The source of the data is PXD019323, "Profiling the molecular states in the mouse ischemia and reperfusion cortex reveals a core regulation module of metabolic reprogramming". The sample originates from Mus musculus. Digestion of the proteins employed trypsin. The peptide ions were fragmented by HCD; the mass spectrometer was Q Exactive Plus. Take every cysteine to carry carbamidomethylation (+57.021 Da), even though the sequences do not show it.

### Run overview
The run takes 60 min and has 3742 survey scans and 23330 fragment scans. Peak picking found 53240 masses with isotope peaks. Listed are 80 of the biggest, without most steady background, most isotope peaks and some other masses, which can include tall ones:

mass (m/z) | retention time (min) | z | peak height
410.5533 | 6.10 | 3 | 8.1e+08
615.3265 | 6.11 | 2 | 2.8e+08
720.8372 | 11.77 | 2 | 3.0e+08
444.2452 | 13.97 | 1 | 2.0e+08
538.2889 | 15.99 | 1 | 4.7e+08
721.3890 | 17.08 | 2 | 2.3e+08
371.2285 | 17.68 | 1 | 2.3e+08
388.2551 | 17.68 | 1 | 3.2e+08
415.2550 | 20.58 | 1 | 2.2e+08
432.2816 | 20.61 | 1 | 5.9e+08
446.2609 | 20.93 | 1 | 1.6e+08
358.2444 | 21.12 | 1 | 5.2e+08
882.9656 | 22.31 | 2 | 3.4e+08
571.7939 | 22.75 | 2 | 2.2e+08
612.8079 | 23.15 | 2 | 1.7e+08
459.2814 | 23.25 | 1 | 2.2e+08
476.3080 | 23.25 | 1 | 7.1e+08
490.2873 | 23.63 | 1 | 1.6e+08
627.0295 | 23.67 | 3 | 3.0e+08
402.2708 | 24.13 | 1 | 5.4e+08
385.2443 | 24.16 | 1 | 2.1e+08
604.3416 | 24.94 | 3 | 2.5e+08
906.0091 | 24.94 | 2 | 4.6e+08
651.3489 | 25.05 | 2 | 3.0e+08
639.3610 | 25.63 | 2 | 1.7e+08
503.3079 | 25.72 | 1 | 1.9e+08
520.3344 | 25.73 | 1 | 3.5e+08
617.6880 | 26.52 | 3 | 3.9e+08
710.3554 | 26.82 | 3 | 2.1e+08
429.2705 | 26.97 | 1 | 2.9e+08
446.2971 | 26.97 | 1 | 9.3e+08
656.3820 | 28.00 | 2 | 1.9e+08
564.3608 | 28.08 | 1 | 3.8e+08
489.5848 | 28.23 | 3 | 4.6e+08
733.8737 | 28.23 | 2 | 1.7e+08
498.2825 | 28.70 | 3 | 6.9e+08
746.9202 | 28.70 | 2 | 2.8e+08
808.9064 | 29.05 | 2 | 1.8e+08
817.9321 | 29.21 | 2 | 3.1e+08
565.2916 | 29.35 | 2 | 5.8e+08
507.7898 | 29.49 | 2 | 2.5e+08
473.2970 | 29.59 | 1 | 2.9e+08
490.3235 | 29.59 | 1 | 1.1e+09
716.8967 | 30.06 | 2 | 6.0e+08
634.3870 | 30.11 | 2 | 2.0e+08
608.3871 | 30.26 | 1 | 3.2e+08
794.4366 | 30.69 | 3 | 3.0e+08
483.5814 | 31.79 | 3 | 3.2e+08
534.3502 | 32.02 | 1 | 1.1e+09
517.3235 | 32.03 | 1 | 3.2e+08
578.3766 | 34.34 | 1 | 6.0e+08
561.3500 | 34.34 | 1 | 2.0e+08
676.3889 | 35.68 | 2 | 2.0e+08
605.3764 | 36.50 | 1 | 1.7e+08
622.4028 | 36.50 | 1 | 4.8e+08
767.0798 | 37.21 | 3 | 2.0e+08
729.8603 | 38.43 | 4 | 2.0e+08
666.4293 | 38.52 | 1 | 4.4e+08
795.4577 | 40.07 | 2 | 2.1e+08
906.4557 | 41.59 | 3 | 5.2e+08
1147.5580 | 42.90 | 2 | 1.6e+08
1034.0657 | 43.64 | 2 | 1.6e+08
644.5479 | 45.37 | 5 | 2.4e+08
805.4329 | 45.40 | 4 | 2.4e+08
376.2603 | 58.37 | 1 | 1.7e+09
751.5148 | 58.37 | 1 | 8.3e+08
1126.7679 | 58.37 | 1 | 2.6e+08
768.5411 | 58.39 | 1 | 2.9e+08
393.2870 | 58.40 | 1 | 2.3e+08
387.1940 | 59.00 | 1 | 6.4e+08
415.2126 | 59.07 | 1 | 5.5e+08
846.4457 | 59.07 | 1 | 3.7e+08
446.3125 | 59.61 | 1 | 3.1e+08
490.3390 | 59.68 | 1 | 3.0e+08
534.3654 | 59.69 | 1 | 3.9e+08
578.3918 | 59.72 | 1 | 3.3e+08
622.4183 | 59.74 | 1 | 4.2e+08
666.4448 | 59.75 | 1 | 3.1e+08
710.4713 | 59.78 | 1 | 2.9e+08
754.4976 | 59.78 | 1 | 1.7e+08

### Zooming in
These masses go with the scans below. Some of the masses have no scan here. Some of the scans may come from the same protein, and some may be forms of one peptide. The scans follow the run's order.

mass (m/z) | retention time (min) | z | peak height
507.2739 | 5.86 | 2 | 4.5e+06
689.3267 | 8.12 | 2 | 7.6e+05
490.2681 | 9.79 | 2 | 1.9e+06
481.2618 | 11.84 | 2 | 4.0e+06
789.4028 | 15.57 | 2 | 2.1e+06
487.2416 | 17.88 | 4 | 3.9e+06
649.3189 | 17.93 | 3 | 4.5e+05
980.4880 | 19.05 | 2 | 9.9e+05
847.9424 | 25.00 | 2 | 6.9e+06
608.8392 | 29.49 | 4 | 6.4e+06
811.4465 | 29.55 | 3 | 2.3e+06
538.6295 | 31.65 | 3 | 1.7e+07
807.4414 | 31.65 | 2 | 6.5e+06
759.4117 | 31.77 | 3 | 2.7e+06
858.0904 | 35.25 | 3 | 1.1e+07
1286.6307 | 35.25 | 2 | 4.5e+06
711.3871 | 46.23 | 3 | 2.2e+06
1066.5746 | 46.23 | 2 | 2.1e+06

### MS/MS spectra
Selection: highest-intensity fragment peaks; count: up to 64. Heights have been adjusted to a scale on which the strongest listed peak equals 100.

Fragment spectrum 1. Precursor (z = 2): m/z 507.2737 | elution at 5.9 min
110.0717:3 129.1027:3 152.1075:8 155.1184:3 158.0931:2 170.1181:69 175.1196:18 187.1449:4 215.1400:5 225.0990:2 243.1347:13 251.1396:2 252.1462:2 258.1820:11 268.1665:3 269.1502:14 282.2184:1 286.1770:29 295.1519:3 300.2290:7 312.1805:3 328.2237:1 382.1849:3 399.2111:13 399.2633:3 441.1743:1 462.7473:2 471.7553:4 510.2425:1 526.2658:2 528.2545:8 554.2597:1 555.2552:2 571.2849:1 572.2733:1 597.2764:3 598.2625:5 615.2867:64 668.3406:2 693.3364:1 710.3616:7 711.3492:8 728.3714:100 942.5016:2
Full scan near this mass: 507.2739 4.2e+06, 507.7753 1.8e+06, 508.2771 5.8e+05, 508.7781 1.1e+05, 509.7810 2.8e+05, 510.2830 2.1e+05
Assigned peaks: 175.1196 = y1 +R, 312.1805 = y2 +H, 399.2111 = y3 +S, 528.2545 = y4 +E, 615.2867 = y5 +S, 728.3714 = y6 +L, 942.5016 = y7 +K[hydroxyisobutyryl], 471.7553 = y7++, 286.1770 = b2 +AK[hydroxyisobutyryl], 399.2633 = b3 +L, 158.0931 = y1-NH3, 295.1519 = y2-NH3, 382.1849 = y3-NH3, 510.2425 = y4-H2O, 597.2764 = y5-H2O, 598.2625 = y5-NH3, 710.3616 = y6-H2O, 711.3492 = y6-NH3, 462.7473 = y7-H2O++, 268.1665 = b2-H2O, 269.1502 = b2-NH3, 258.1820 = a2, 225.0990 = SH internal, 300.2290 = K[hydroxyisobutyryl]L-CO internal, 328.2237 = K[hydroxyisobutyryl]L internal, 441.1743 = SESH internal, 110.0717 = immonium H
Likeliest peptide: AK[hydroxyisobutyryl]LSESHR (0.90)

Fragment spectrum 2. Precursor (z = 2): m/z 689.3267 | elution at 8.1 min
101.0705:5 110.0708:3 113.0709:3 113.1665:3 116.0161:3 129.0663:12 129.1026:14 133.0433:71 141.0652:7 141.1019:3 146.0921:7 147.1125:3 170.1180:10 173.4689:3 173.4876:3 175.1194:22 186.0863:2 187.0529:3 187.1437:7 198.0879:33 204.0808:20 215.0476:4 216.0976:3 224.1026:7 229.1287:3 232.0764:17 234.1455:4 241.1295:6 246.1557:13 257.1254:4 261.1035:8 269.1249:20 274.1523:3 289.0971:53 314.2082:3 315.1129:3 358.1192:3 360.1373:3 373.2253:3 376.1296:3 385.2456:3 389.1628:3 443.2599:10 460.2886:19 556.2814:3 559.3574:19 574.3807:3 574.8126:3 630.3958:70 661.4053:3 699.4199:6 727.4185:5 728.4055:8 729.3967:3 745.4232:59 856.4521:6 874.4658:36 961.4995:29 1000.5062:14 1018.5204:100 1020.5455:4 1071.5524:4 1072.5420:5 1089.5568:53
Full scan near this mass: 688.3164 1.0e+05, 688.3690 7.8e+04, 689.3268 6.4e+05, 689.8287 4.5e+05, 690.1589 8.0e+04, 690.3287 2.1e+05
Assigned peaks: 175.1194 = y1 +R, 246.1557 = y2 +A, 460.2886 = y3 +K[hydroxyisobutyryl], 559.3574 = y4 +V, 630.3958 = y5 +A, 745.4232 = y6 +D, 874.4658 = y7 +E, 961.4995 = y8 +S, 1018.5204 = y9 +G, 1089.5568 = y10 +A, 129.0663 = b2 +GA, 289.0971 = b3 +C, 360.1373 = b4 +A, 229.1287 = y2-NH3, 443.2599 = y3-NH3, 727.4185 = y6-H2O, 856.4521 = y7-H2O, 1000.5062 = y9-H2O, 1071.5524 = y10-H2O, 101.0705 = a2, 261.1035 = a3, 198.0879 = AGS-H2O internal, 204.0808 = AC-CO internal, 216.0976 = AGS internal, 232.0764 = AC internal, 314.2082 = VK[hydroxyisobutyryl] internal, 376.1296 = CAGS internal, 385.2456 = AVK[hydroxyisobutyryl] internal, 133.0433 = immonium C(cam)
Likeliest peptide: GACAGSEDAVK[hydroxyisobutyryl]AR (0.90)

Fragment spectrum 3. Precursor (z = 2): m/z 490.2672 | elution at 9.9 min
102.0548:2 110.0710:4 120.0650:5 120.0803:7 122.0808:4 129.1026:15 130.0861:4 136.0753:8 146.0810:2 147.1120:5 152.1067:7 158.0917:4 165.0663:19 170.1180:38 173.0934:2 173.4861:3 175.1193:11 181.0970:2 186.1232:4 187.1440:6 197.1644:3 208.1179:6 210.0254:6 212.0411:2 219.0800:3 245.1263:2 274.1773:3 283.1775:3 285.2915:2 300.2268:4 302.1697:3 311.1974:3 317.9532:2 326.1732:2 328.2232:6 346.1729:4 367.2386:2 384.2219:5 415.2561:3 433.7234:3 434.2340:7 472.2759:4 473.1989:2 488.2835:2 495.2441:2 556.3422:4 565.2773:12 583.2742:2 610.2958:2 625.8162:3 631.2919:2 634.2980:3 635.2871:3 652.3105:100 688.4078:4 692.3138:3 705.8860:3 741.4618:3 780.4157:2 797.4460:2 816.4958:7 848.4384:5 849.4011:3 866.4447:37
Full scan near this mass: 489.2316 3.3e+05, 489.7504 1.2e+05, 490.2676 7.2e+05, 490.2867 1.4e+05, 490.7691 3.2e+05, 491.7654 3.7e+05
Assigned peaks: 175.1193 = y1 +R, 434.2340 = y4 +ATS, 565.2773 = y5 +M, 652.3105 = y6 +S, 866.4447 = y7 +K[hydroxyisobutyryl], 433.7234 = y7++, 328.2232 = b2 +IK[hydroxyisobutyryl], 415.2561 = b3 +S, 158.0917 = y1-NH3, 245.1263 = y2-NH3, 346.1729 = y3-NH3, 634.2980 = y6-H2O, 635.2871 = y6-NH3, 848.4384 = y7-H2O, 311.1974 = b2-NH3, 300.2268 = a2, 173.0934 = AT internal, 219.0800 = SM internal, 274.1773 = K[hydroxyisobutyryl]S-CO internal, 302.1697 = K[hydroxyisobutyryl]S internal
Likeliest peptide: IK[hydroxyisobutyryl]SMATSR (0.90)

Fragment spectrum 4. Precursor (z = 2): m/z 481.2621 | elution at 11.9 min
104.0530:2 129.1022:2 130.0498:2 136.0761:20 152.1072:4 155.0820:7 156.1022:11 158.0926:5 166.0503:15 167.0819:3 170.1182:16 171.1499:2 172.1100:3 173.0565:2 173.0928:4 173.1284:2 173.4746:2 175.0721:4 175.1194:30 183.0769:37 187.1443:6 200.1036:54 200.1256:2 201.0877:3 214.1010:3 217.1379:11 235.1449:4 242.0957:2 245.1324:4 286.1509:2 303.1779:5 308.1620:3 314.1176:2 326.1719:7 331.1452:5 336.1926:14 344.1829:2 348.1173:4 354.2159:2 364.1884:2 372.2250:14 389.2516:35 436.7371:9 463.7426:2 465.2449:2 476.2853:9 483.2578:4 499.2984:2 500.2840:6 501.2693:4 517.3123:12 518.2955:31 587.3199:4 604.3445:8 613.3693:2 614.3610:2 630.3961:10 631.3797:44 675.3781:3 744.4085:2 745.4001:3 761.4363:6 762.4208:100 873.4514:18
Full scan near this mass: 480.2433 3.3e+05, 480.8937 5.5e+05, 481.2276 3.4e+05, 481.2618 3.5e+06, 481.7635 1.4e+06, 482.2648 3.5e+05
Assigned peaks: 175.1194 = y1 +R, 389.2516 = y2 +K[hydroxyisobutyryl], 518.2955 = y3 +E, 631.3797 = y4 +I, 762.4208 = y5 +M, 200.1036 = b2 +AQ, 331.1452 = b3 +M, 158.0926 = y1-NH3, 372.2250 = y2-NH3, 500.2840 = y3-H2O, 501.2693 = y3-NH3, 613.3693 = y4-H2O, 744.4085 = y5-H2O, 745.4001 = y5-NH3, 873.4514 = y6-NH3, 436.7371 = y6-H2O++, 183.0769 = b2-NH3, 314.1176 = b3-NH3, 172.1100 = a2, 217.1379 = MI-CO internal, 245.1324 = MI internal, 326.1719 = EK[hydroxyisobutyryl]-H2O internal, 344.1829 = EK[hydroxyisobutyryl] internal, 104.0530 = immonium M
Likeliest peptide: AQMIEK[hydroxyisobutyryl]R (0.90)

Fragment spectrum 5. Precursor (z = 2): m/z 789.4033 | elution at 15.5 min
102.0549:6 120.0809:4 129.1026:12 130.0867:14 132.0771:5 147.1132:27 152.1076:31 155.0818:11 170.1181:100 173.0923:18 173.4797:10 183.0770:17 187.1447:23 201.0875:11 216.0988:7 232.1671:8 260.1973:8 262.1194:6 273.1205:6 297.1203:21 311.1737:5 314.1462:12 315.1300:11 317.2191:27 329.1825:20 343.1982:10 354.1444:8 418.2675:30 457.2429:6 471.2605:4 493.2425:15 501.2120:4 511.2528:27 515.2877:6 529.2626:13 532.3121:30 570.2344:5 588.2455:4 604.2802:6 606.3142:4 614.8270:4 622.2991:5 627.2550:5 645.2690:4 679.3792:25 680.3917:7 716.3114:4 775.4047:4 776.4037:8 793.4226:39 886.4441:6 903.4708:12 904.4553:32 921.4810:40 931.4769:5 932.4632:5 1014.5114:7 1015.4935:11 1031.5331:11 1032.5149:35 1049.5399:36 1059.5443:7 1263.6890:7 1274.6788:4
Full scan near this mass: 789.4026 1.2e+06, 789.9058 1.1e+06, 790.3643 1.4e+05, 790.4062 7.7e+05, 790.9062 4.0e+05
Assigned peaks: 147.1132 = y1 +K, 260.1973 = y2 +I, 317.2191 = y3 +G, 418.2675 = y4 +T, 532.3121 = y5 +N, 679.3792 = y6 +F, 793.4226 = y7 +N, 921.4810 = y8 +Q, 1049.5399 = y9 +Q, 201.0875 = b2 +EA, 315.1300 = b3 +N, 529.2626 = b4 +K[hydroxyisobutyryl], 129.1026 = y1-H2O, 130.0867 = y1-NH3, 515.2877 = y5-NH3, 775.4047 = y7-H2O, 903.4708 = y8-H2O, 904.4553 = y8-NH3, 1031.5331 = y9-H2O, 1032.5149 = y9-NH3, 183.0770 = b2-H2O, 297.1203 = b3-H2O, 511.2528 = b4-H2O, 102.0549 = a1, 173.0923 = a2, 216.0988 = NT internal, 262.1194 = NF internal, 273.1205 = NTG internal, 329.1825 = NK[hydroxyisobutyryl] internal, 343.1982 = K[hydroxyisobutyryl]Q internal, 457.2429 = NK[hydroxyisobutyryl]Q internal, 471.2605 = K[hydroxyisobutyryl]QQ internal, 120.0809 = immonium F
Likeliest peptide: EANK[hydroxyisobutyryl]QQNFNTGIK (0.90)

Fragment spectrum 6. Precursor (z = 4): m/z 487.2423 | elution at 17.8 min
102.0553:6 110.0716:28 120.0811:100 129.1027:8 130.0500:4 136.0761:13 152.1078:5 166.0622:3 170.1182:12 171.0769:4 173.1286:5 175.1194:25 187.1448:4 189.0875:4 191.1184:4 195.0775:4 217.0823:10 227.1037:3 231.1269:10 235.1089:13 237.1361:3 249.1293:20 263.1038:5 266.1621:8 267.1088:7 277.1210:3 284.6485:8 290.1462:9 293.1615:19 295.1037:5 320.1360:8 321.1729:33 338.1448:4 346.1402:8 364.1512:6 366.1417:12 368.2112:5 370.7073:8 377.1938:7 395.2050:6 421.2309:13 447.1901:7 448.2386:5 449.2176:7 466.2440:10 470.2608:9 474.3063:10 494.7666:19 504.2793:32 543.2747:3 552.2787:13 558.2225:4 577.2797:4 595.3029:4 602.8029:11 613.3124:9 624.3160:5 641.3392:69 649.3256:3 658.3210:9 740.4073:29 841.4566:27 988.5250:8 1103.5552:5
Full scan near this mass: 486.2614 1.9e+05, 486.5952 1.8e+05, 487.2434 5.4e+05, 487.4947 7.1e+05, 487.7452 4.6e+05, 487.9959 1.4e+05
Assigned peaks: 175.1194 = y1 +R, 290.1462 = y2 +D, 504.2793 = y3 +K[hydroxyisobutyryl], 641.3392 = y4 +H, 321.1729 = y4++, 740.4073 = y5 +V, 370.7073 = y5++, 841.4566 = y6 +T, 421.2309 = y6++, 988.5250 = y7 +F, 494.7666 = y7++, 1103.5552 = y8 +D, 552.2787 = y8++, 602.8029 = y9++ +T, 266.1621 = b2 +KH, 395.2050 = b3 +E, 466.2440 = b4 +A, 613.3124 = b5 +F, 624.3160 = y4-NH3, 543.2747 = y8-H2O++, 658.3210 = y10-H2O++, 377.1938 = b3-H2O, 449.2176 = b4-NH3, 595.3029 = b5-H2O, 189.0875 = TD-CO internal, 217.0823 = TD internal, 235.1089 = DF-CO internal, 237.1361 = VH internal, 263.1038 = DF internal, 267.1088 = HE internal, 277.1210 = FE internal, 320.1360 = HEA-H2O internal, 338.1448 = HEA internal, 346.1402 = TDF-H2O internal, 364.1512 = TDF internal, 102.0553 = immonium E, 110.0716 = immonium H, 120.0811 = immonium F
Likeliest peptide: KHEAFETDFTVHK[hydroxyisobutyryl]DR (0.90)

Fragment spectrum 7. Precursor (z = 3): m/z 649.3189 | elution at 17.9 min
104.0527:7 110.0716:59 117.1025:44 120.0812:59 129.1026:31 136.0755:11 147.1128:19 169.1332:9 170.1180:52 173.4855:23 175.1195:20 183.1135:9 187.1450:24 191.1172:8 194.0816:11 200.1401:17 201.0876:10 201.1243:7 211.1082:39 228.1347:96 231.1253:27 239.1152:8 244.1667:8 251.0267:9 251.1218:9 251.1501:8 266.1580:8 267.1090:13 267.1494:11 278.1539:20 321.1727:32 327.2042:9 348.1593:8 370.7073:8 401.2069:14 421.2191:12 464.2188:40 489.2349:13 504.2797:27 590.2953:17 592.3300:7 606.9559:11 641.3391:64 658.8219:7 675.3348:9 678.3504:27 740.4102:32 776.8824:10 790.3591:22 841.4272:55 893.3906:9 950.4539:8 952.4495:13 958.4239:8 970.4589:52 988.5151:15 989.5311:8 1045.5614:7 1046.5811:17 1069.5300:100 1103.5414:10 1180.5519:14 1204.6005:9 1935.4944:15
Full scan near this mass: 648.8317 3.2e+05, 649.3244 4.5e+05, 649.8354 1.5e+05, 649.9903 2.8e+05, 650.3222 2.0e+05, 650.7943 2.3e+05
The same neutral mass as scan 6, at another charge and at about the same time. The peaks in common include that scan's y1, y3, y4, y4++, y5, y5++, y7 and y8.
Assigned peaks: 175.1195 = y1 +R, 504.2797 = y3 +K[hydroxyisobutyryl]D, 641.3391 = y4 +H, 321.1727 = y4++, 740.4102 = y5 +V, 370.7073 = y5++, 988.5151 = y7 +FT, 1103.5414 = y8 +D, 1204.6005 = y9 +T, 958.4239 = b8, 348.1593 = EAF internal, 110.0716 = immonium H, 120.0812 = immonium F
Likeliest peptide: KHEAFETDFTVHK[hydroxyisobutyryl]DR (0.90)

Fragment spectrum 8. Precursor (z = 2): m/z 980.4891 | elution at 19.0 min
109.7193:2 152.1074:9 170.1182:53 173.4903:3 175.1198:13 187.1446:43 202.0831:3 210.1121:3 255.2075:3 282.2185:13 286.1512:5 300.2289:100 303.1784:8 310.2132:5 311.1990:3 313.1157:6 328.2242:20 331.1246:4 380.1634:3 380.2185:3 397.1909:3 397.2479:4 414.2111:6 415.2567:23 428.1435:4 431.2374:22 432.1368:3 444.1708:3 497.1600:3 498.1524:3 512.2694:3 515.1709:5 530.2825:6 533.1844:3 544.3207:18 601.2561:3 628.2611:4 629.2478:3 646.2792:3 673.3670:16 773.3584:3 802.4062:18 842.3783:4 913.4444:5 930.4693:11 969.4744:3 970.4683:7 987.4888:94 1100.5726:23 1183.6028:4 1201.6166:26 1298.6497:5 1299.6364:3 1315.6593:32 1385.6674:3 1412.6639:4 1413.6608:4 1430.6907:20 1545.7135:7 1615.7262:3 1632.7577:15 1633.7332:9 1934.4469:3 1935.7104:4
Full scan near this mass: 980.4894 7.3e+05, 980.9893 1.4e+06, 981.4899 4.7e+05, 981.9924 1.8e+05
Assigned peaks: 175.1198 = y1 +R, 303.1784 = y2 +Q, 431.2374 = y3 +Q, 544.3207 = y4 +I, 673.3670 = y5 +E, 802.4062 = y6 +E, 930.4693 = y7 +Q, 987.4888 = y8 +G, 1100.5726 = y9 +I, 1201.6166 = y10 +T, 1315.6593 = y11 +N, 1430.6907 = y12 +D, 1545.7135 = y13 +D, 773.3584 = y13++, 1632.7577 = y14 +S, 328.2242 = b2 +K[hydroxyisobutyryl]L, 415.2567 = b3 +S, 530.2825 = b4 +D, 286.1512 = y2-NH3, 414.2111 = y3-NH3, 913.4444 = y7-NH3, 969.4744 = y8-H2O, 970.4683 = y8-NH3, 1183.6028 = y10-H2O, 1298.6497 = y11-NH3, 1412.6639 = y12-H2O, 1413.6608 = y12-NH3, 1615.7262 = y14-NH3, 310.2132 = b2-H2O, 311.1990 = b2-NH3, 397.2479 = b3-H2O, 512.2694 = b4-H2O, 187.1446 = a1, 300.2289 = a2, 313.1157 = DNT-H2O internal, 331.1246 = DNT internal, 432.1368 = SDDN internal, 444.1708 = GQEE internal
Likeliest peptide: K[hydroxyisobutyryl]LSDDNTIGQEEIQQR (0.90)

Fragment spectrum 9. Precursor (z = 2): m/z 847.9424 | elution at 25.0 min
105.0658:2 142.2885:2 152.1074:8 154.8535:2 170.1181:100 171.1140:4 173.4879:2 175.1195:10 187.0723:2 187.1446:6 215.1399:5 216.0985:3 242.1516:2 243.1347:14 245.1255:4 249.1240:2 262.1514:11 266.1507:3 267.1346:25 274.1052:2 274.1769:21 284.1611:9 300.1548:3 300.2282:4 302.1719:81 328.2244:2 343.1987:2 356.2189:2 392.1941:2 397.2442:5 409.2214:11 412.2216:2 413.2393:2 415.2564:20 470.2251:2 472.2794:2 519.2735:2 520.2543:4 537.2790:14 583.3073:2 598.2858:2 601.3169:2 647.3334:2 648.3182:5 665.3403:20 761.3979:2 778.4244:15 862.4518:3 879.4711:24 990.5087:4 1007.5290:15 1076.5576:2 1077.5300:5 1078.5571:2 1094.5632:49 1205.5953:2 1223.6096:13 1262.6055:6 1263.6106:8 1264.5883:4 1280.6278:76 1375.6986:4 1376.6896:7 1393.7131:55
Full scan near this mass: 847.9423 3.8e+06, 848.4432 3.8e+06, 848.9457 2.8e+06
Assigned peaks: 175.1195 = y1 +R, 262.1514 = y2 +S, 409.2214 = y3 +F, 537.2790 = y4 +Q, 665.3403 = y5 +Q, 778.4244 = y6 +L, 879.4711 = y7 +T, 1007.5290 = y8 +Q, 1094.5632 = y9 +S, 1223.6096 = y10 +E, 1280.6278 = y11 +G, 1393.7131 = y12 +L, 302.1719 = b2 +SK[hydroxyisobutyryl], 415.2564 = b3 +L, 472.2794 = b4 +G, 601.3169 = b5 +E, 245.1255 = y2-NH3, 392.1941 = y3-NH3, 519.2735 = y4-H2O, 520.2543 = y4-NH3, 647.3334 = y5-H2O, 648.3182 = y5-NH3, 761.3979 = y6-NH3, 862.4518 = y7-NH3, 990.5087 = y8-NH3, 1076.5576 = y9-H2O, 1077.5300 = y9-NH3, 1205.5953 = y10-H2O, 1262.6055 = y11-H2O, 1263.6106 = y11-NH3, 1375.6986 = y12-H2O, 1376.6896 = y12-NH3, 284.1611 = b2-H2O, 397.2442 = b3-H2O, 583.3073 = b5-H2O, 274.1769 = a2, 171.1140 = LG internal, 187.0723 = GE internal, 187.1446 = TL-CO internal, 215.1399 = TL internal, 216.0985 = SQ internal, 242.1516 = LQ internal, 274.1052 = GES internal, 300.1548 = LGE internal, 300.2282 = K[hydroxyisobutyryl]L-CO internal, 328.2244 = K[hydroxyisobutyryl]L internal, 343.1987 = QTL internal
Likeliest peptide: SK[hydroxyisobutyryl]LGESQTLQQFSR (0.90)

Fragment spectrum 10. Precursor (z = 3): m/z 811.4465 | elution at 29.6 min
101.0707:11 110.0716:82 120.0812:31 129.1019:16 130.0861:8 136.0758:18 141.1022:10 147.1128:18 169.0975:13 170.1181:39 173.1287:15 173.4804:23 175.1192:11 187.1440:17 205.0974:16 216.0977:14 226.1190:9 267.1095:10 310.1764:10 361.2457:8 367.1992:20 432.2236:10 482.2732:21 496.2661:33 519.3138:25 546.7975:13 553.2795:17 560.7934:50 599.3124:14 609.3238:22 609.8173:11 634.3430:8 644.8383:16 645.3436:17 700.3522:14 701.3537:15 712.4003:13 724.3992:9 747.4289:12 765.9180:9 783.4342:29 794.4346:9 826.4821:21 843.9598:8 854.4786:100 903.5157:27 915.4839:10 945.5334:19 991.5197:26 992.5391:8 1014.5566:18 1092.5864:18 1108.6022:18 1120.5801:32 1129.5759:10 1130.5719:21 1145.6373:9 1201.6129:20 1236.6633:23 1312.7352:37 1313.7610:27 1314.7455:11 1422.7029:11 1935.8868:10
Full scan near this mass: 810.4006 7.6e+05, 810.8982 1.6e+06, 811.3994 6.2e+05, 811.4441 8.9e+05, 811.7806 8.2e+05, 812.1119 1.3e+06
Assigned peaks: 147.1128 = y1 +K, 361.2457 = y2 +K[hydroxyisobutyryl], 519.3138 = y4 +TG, 634.3430 = y5 +D, 747.4289 = y6 +L, 903.5157 = y8 +GV, 1312.7352 = y12, 599.3124 = b5, 712.4003 = b6 +L, 783.4342 = b7 +A, 854.4786 = b8 +A, 991.5197 = b9 +H, 496.2661 = b9++, 1120.5801 = b10 +E, 560.7934 = b10++, 609.3238 = b11++ +P, 644.8383 = b12++ +A, 129.1019 = y1-H2O, 130.0861 = y1-NH3, 1014.5566 = y9-NH3, 826.4821 = a8, 1092.5864 = a10, 141.1022 = PA-CO internal, 169.0975 = PA internal, 267.1095 = HE internal, 101.0707 = immonium Q, 110.0716 = immonium H, 645.3436 = b12++ M+1
Likeliest peptide: RLEAELAAHEPAIQGVLDTGK[hydroxyisobutyryl]K (0.90)

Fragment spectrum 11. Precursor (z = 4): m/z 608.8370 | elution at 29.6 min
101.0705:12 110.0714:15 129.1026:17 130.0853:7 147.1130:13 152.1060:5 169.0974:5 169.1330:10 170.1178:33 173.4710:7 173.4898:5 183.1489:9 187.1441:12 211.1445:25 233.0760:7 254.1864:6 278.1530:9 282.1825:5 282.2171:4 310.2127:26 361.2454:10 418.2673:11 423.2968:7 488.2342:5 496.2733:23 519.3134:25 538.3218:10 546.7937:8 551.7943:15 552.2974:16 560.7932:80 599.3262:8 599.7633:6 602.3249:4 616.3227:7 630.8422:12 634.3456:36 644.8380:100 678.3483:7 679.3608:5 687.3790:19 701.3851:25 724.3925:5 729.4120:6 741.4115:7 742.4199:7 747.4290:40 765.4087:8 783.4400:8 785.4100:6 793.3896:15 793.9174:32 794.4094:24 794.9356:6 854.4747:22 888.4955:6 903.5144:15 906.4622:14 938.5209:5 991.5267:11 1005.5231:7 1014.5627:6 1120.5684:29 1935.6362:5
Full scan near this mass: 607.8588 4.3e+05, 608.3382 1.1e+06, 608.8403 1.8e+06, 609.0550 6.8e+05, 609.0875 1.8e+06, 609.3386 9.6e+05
The same neutral mass as scan 10, in a different charge state and at about the same time. The peaks in common include that scan's b10++, b12++, y1, y2, y4, y5, y6 and y8.
Assigned peaks: 147.1130 = y1 +K, 361.2454 = y2 +K[hydroxyisobutyryl], 418.2673 = y3 +G, 519.3134 = y4 +T, 634.3456 = y5 +D, 747.4290 = y6 +L, 903.5144 = y8 +GV, 599.3262 = b5, 783.4400 = b7 +LA, 854.4747 = b8 +A, 991.5267 = b9 +H, 496.2733 = b9++, 1120.5684 = b10 +E, 560.7932 = b10++, 644.8380 = b12++ +PA, 701.3851 = b13++ +I, 765.4087 = b14++ +Q, 793.9174 = b15++ +G, 129.1026 = y1-H2O, 130.0853 = y1-NH3, 616.3227 = y5-H2O, 729.4120 = y6-H2O, 1014.5627 = y9-NH3, 551.7943 = b10-H2O++, 785.4100 = b15-NH3++, 169.0974 = PA internal, 282.1825 = PAI internal, 488.2342 = DTGK[hydroxyisobutyryl] internal, 101.0705 = immonium Q, 110.0714 = immonium H, 552.2974 = b10-H2O++ M+1
Likeliest peptide: RLEAELAAHEPAIQGVLDTGK[hydroxyisobutyryl]K (0.90)

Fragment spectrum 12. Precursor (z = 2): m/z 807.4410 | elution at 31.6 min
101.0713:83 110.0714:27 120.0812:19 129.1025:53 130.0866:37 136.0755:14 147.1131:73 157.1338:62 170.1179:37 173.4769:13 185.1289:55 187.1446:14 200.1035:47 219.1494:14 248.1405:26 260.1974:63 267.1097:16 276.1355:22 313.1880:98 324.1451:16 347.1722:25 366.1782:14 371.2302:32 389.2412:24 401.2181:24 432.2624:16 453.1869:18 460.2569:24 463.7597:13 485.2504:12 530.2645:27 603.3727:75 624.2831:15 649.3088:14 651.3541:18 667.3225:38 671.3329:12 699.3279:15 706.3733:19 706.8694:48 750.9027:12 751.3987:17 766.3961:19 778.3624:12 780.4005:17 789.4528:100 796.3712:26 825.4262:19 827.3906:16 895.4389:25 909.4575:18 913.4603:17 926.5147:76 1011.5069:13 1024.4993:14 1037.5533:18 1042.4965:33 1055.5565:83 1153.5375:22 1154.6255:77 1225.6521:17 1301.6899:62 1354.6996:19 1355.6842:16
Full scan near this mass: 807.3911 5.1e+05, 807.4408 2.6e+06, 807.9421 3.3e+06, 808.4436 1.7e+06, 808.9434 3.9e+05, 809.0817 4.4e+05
Assigned peaks: 147.1131 = y1 +K, 260.1974 = y2 +L, 389.2412 = y3 +E, 603.3727 = y4 +K[hydroxyisobutyryl], 789.4528 = y5 +W, 926.5147 = y6 +H, 463.7597 = y6++, 1055.5565 = y7 +E, 1154.6255 = y8 +V, 1301.6899 = y9 +F, 651.3541 = y9++, 750.9027 = y11++ +AQ, 185.1289 = b2 +LA, 313.1880 = b3 +Q, 460.2569 = b4 +F, 825.4262 = b7 +VEH, 1011.5069 = b8 +W, 129.1025 = y1-H2O, 130.0866 = y1-NH3, 371.2302 = y3-H2O, 1037.5533 = y7-H2O, 706.3733 = y10-H2O++, 706.8694 = y10-NH3++, 157.1338 = a2, 432.2624 = a4, 200.1035 = AQ internal, 248.1405 = QF-CO internal, 267.1097 = EH internal, 276.1355 = QF internal, 324.1451 = HW internal, 347.1722 = AQF internal, 366.1782 = VEH internal, 401.2181 = WK[hydroxyisobutyryl] internal, 453.1869 = EHW internal, 530.2645 = WK[hydroxyisobutyryl]E internal, 667.3225 = EHWK[hydroxyisobutyryl] internal, 101.0713 = immonium Q, 110.0714 = immonium H, 120.0812 = immonium F, 751.3987 = y11++ M+1
Likeliest peptide: LAQFVEHWK[hydroxyisobutyryl]ELK (0.90)

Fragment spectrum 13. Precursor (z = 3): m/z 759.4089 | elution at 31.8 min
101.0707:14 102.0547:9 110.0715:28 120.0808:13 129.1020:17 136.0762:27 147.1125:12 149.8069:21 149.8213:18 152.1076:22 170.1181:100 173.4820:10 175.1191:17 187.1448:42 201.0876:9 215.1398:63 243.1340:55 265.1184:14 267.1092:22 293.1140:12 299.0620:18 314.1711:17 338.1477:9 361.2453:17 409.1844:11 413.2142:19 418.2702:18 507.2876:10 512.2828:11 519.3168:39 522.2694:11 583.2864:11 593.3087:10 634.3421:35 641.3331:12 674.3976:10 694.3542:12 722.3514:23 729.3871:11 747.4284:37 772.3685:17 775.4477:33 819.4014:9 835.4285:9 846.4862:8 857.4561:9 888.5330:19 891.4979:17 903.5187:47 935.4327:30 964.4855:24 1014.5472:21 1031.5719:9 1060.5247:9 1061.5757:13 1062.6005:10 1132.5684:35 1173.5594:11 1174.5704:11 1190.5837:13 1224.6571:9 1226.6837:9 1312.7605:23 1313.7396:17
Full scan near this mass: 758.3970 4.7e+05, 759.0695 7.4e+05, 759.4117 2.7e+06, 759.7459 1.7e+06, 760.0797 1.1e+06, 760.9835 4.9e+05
Compared with scan 10, the neutral mass is about 156.11 Da lighter. Recurring here: scan 10's y1, y2, y4, y5, y6, y8 and y12. Moved by the same mass: that scan's b10 to 964.4855 (b9 here).
Assigned peaks: 147.1125 = y1 +K, 361.2453 = y2 +K[hydroxyisobutyryl], 418.2702 = y3 +G, 519.3168 = y4 +T, 634.3421 = y5 +D, 747.4284 = y6 +L, 846.4862 = y7 +V, 903.5187 = y8 +G, 1031.5719 = y9 +Q, 1312.7605 = y12 +PAI, 243.1340 = b2 +LE, 314.1711 = b3 +A, 835.4285 = b8, 964.4855 = b9 +E, 1132.5684 = b11 +PA, 129.1020 = y1-H2O, 1014.5472 = y9-NH3, 507.2876 = y9-H2O++, 522.2694 = b10-H2O++, 215.1398 = a2, 201.0876 = EA internal, 267.1092 = HE internal, 338.1477 = AHE internal, 409.1844 = AAHE internal, 101.0707 = immonium Q, 102.0547 = immonium E, 110.0715 = immonium H
Likeliest peptide: LEAELAAHEPAIQGVLDTGK[hydroxyisobutyryl]K (0.90)

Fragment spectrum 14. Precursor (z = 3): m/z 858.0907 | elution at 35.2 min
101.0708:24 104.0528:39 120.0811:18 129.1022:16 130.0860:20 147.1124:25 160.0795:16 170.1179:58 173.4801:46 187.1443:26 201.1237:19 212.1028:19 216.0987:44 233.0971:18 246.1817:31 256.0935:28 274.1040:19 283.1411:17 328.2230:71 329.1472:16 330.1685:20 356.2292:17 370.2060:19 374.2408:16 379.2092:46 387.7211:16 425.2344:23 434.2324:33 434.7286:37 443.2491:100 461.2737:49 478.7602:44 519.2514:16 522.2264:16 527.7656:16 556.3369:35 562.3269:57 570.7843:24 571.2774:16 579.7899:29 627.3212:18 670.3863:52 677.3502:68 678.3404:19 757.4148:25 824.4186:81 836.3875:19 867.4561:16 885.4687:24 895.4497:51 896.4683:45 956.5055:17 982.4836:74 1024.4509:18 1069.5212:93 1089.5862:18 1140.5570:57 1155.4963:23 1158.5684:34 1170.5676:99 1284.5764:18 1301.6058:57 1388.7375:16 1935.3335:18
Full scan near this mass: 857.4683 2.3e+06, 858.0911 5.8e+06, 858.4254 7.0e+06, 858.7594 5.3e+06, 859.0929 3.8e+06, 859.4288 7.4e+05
Assigned peaks: 147.1124 = y1 +K, 246.1817 = y2 +V, 374.2408 = y3 +Q, 461.2737 = y4 +S, 562.3269 = y5 +T, 677.3502 = y6 +D, 824.4186 = y7 +F, 895.4497 = y8 +A, 982.4836 = y9 +S, 1069.5212 = y10 +S, 1170.5676 = y11 +T, 1301.6058 = y12 +M, 328.2230 = b2 +LK[hydroxyisobutyryl], 443.2491 = b3 +D, 556.3369 = b4 +L, 670.3863 = b5 +N, 757.4148 = b6 +S, 379.2092 = b6++, 885.4687 = b7 +Q, 956.5055 = b8 +A, 478.7602 = b8++, 1158.5684 = b10 +DS, 579.7899 = b10++, 129.1022 = y1-H2O, 130.0860 = y1-NH3, 356.2292 = y3-H2O, 330.1685 = y6-H2O++, 1284.5764 = y12-NH3, 425.2344 = b3-H2O, 370.2060 = b6-H2O++, 867.4561 = b7-H2O, 434.2324 = b7-H2O++, 434.7286 = b7-NH3++, 527.7656 = b9-NH3++, 1140.5570 = b10-H2O, 570.7843 = b10-H2O++, 571.2774 = b10-NH3++, 627.3212 = b11-H2O++, 201.1237 = SL internal, 216.0987 = SQ internal, 233.0971 = MT internal, 256.0935 = ADS-H2O internal, 274.1040 = ADS internal, 101.0708 = immonium Q, 104.0528 = immonium M, 120.0811 = immonium F
Likeliest peptide: LK[hydroxyisobutyryl]DLNSQADSLMTSSAFDTSQVK (0.90)

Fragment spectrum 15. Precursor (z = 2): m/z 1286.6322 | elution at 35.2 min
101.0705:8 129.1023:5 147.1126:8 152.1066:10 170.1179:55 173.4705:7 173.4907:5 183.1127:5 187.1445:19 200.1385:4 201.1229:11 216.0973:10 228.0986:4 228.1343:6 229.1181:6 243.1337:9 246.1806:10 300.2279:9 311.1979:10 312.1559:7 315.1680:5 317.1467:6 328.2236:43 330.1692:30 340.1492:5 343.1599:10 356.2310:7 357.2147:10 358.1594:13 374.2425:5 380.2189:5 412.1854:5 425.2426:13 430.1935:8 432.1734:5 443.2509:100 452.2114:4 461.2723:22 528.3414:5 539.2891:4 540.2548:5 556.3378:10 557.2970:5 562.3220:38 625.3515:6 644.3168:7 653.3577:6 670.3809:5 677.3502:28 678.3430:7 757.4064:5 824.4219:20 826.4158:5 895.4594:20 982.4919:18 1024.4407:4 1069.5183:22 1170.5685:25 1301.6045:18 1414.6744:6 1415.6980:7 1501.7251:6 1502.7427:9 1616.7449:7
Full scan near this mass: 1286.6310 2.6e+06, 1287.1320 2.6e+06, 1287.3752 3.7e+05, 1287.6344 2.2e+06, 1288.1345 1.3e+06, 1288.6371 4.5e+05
The same neutral mass as scan 14, at another charge and at about the same time. Recurring here: scan 14's y5, y6, y7, y8, y9, y10, y11 and y12.
Assigned peaks: 147.1126 = y1 +K, 246.1806 = y2 +V, 374.2425 = y3 +Q, 461.2723 = y4 +S, 562.3220 = y5 +T, 677.3502 = y6 +D, 824.4219 = y7 +F, 895.4594 = y8 +A, 982.4919 = y9 +S, 1069.5183 = y10 +S, 1170.5685 = y11 +T, 1301.6045 = y12 +M, 1414.6744 = y13 +L, 1501.7251 = y14 +S, 1616.7449 = y15 +D, 328.2236 = b2 +LK[hydroxyisobutyryl], 443.2509 = b3 +D, 556.3378 = b4 +L, 670.3809 = b5 +N, 757.4064 = b6 +S, 129.1023 = y1-H2O, 356.2310 = y3-H2O, 357.2147 = y3-NH3, 311.1979 = b2-NH3, 425.2426 = b3-H2O, 653.3577 = b5-NH3, 300.2279 = a2, 528.3414 = a4, 183.1127 = SL-H2O internal, 200.1385 = LN-CO internal, 201.1229 = SL internal, 216.0973 = SQ internal, 228.1343 = LN internal, 229.1181 = DL internal, 315.1680 = LNS internal, 317.1467 = TSQ internal, 330.1692 = K[hydroxyisobutyryl]D internal, 343.1599 = DLN internal, 430.1935 = DLNS internal, 432.1734 = DTSQ internal, 557.2970 = K[hydroxyisobutyryl]DLN internal, 101.0705 = immonium Q
Likeliest peptide: LK[hydroxyisobutyryl]DLNSQADSLMTSSAFDTSQVK (0.90)

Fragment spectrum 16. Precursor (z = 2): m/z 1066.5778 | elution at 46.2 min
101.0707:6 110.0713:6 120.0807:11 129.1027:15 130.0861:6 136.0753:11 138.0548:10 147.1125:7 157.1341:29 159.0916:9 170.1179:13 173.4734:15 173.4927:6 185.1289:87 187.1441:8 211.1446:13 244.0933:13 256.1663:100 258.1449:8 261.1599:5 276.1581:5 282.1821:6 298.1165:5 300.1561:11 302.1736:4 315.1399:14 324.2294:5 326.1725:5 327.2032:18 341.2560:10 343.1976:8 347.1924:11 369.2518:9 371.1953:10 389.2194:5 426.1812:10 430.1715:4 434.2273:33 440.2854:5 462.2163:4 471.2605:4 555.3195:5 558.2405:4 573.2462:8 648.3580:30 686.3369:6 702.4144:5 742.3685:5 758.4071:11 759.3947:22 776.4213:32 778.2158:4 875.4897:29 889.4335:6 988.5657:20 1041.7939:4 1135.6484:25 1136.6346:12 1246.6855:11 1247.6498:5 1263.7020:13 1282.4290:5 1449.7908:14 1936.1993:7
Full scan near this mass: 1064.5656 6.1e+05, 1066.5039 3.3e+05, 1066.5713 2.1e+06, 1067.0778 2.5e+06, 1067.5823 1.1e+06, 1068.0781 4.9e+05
Assigned peaks: 147.1125 = y1 +K, 276.1581 = y2 +E, 347.1924 = y3 +A, 434.2273 = y4 +S, 648.3580 = y5 +K[hydroxyisobutyryl], 776.4213 = y6 +Q, 875.4897 = y7 +V, 988.5657 = y8 +L, 1135.6484 = y9 +F, 1263.7020 = y10 +Q, 1449.7908 = y11 +W, 185.1289 = b2 +LA, 256.1663 = b3 +A, 369.2518 = b4 +L, 440.2854 = b5 +A, 555.3195 = b6 +D, 129.1027 = y1-H2O, 130.0861 = y1-NH3, 258.1449 = y2-H2O, 758.4071 = y6-H2O, 759.3947 = y6-NH3, 1246.6855 = y10-NH3, 157.1341 = a2, 341.2560 = a4, 244.0933 = DQ internal, 261.1599 = FL internal, 300.1561 = LAD internal, 302.1736 = K[hydroxyisobutyryl]S internal, 327.2032 = AALA internal, 343.1976 = QK[hydroxyisobutyryl] internal, 371.1953 = ALAD internal, 389.2194 = QFL internal, 430.1715 = DQW internal, 462.2163 = WQF internal, 101.0707 = immonium Q, 120.0807 = immonium F, 159.0916 = immonium W
Likeliest peptide: LAALADQWQFLVQK[hydroxyisobutyryl]SAEK (0.90)

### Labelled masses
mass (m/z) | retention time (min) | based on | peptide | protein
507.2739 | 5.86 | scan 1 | AK[hydroxyisobutyryl]LSESHR | Sptan1
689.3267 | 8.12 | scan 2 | GACAGSEDAVK[hydroxyisobutyryl]AR | Sptan1
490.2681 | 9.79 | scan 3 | IK[hydroxyisobutyryl]SMATSR | Sptan1
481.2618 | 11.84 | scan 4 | AQMIEK[hydroxyisobutyryl]R | Sptan1
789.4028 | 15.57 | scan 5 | EANK[hydroxyisobutyryl]QQNFNTGIK | Sptan1
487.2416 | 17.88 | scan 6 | KHEAFETDFTVHK[hydroxyisobutyryl]DR | Sptan1
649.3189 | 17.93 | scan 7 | KHEAFETDFTVHK[hydroxyisobutyryl]DR | Sptan1
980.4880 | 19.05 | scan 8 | K[hydroxyisobutyryl]LSDDNTIGQEEIQQR | Sptan1
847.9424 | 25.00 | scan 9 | SK[hydroxyisobutyryl]LGESQTLQQFSR | Sptan1
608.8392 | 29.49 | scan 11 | RLEAELAAHEPAIQGVLDTGK[hydroxyisobutyryl]K | Sptan1
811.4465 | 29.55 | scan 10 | RLEAELAAHEPAIQGVLDTGK[hydroxyisobutyryl]K | Sptan1
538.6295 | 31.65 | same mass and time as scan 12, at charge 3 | LAQFVEHWK[hydroxyisobutyryl]ELK | Sptan1
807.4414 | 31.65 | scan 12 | LAQFVEHWK[hydroxyisobutyryl]ELK | Sptan1
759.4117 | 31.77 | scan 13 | LEAELAAHEPAIQGVLDTGK[hydroxyisobutyryl]K | Sptan1
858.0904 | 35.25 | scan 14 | LK[hydroxyisobutyryl]DLNSQADSLMTSSAFDTSQVK | Sptan1
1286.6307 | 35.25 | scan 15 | LK[hydroxyisobutyryl]DLNSQADSLMTSSAFDTSQVK | Sptan1
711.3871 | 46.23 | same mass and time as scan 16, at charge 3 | LAALADQWQFLVQK[hydroxyisobutyryl]SAEK | Sptan1
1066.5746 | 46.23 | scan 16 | LAALADQWQFLVQK[hydroxyisobutyryl]SAEK | Sptan1

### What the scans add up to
- Scans 1, 2, 3, 4, 5, 6, 7, 8, 9, 10, 11, 12, 13, 14, 15 and 16: 13 peptides of Spectrin alpha chain, non-erythrocytic 1 (Sptan1, P16546). These scans cover residues 1538-1558, 1620-1650, 1656-1668, 1714-1736, 1749-1756, 1758-1765, 1808-1856 and 1911-1925 of its 2472 residues.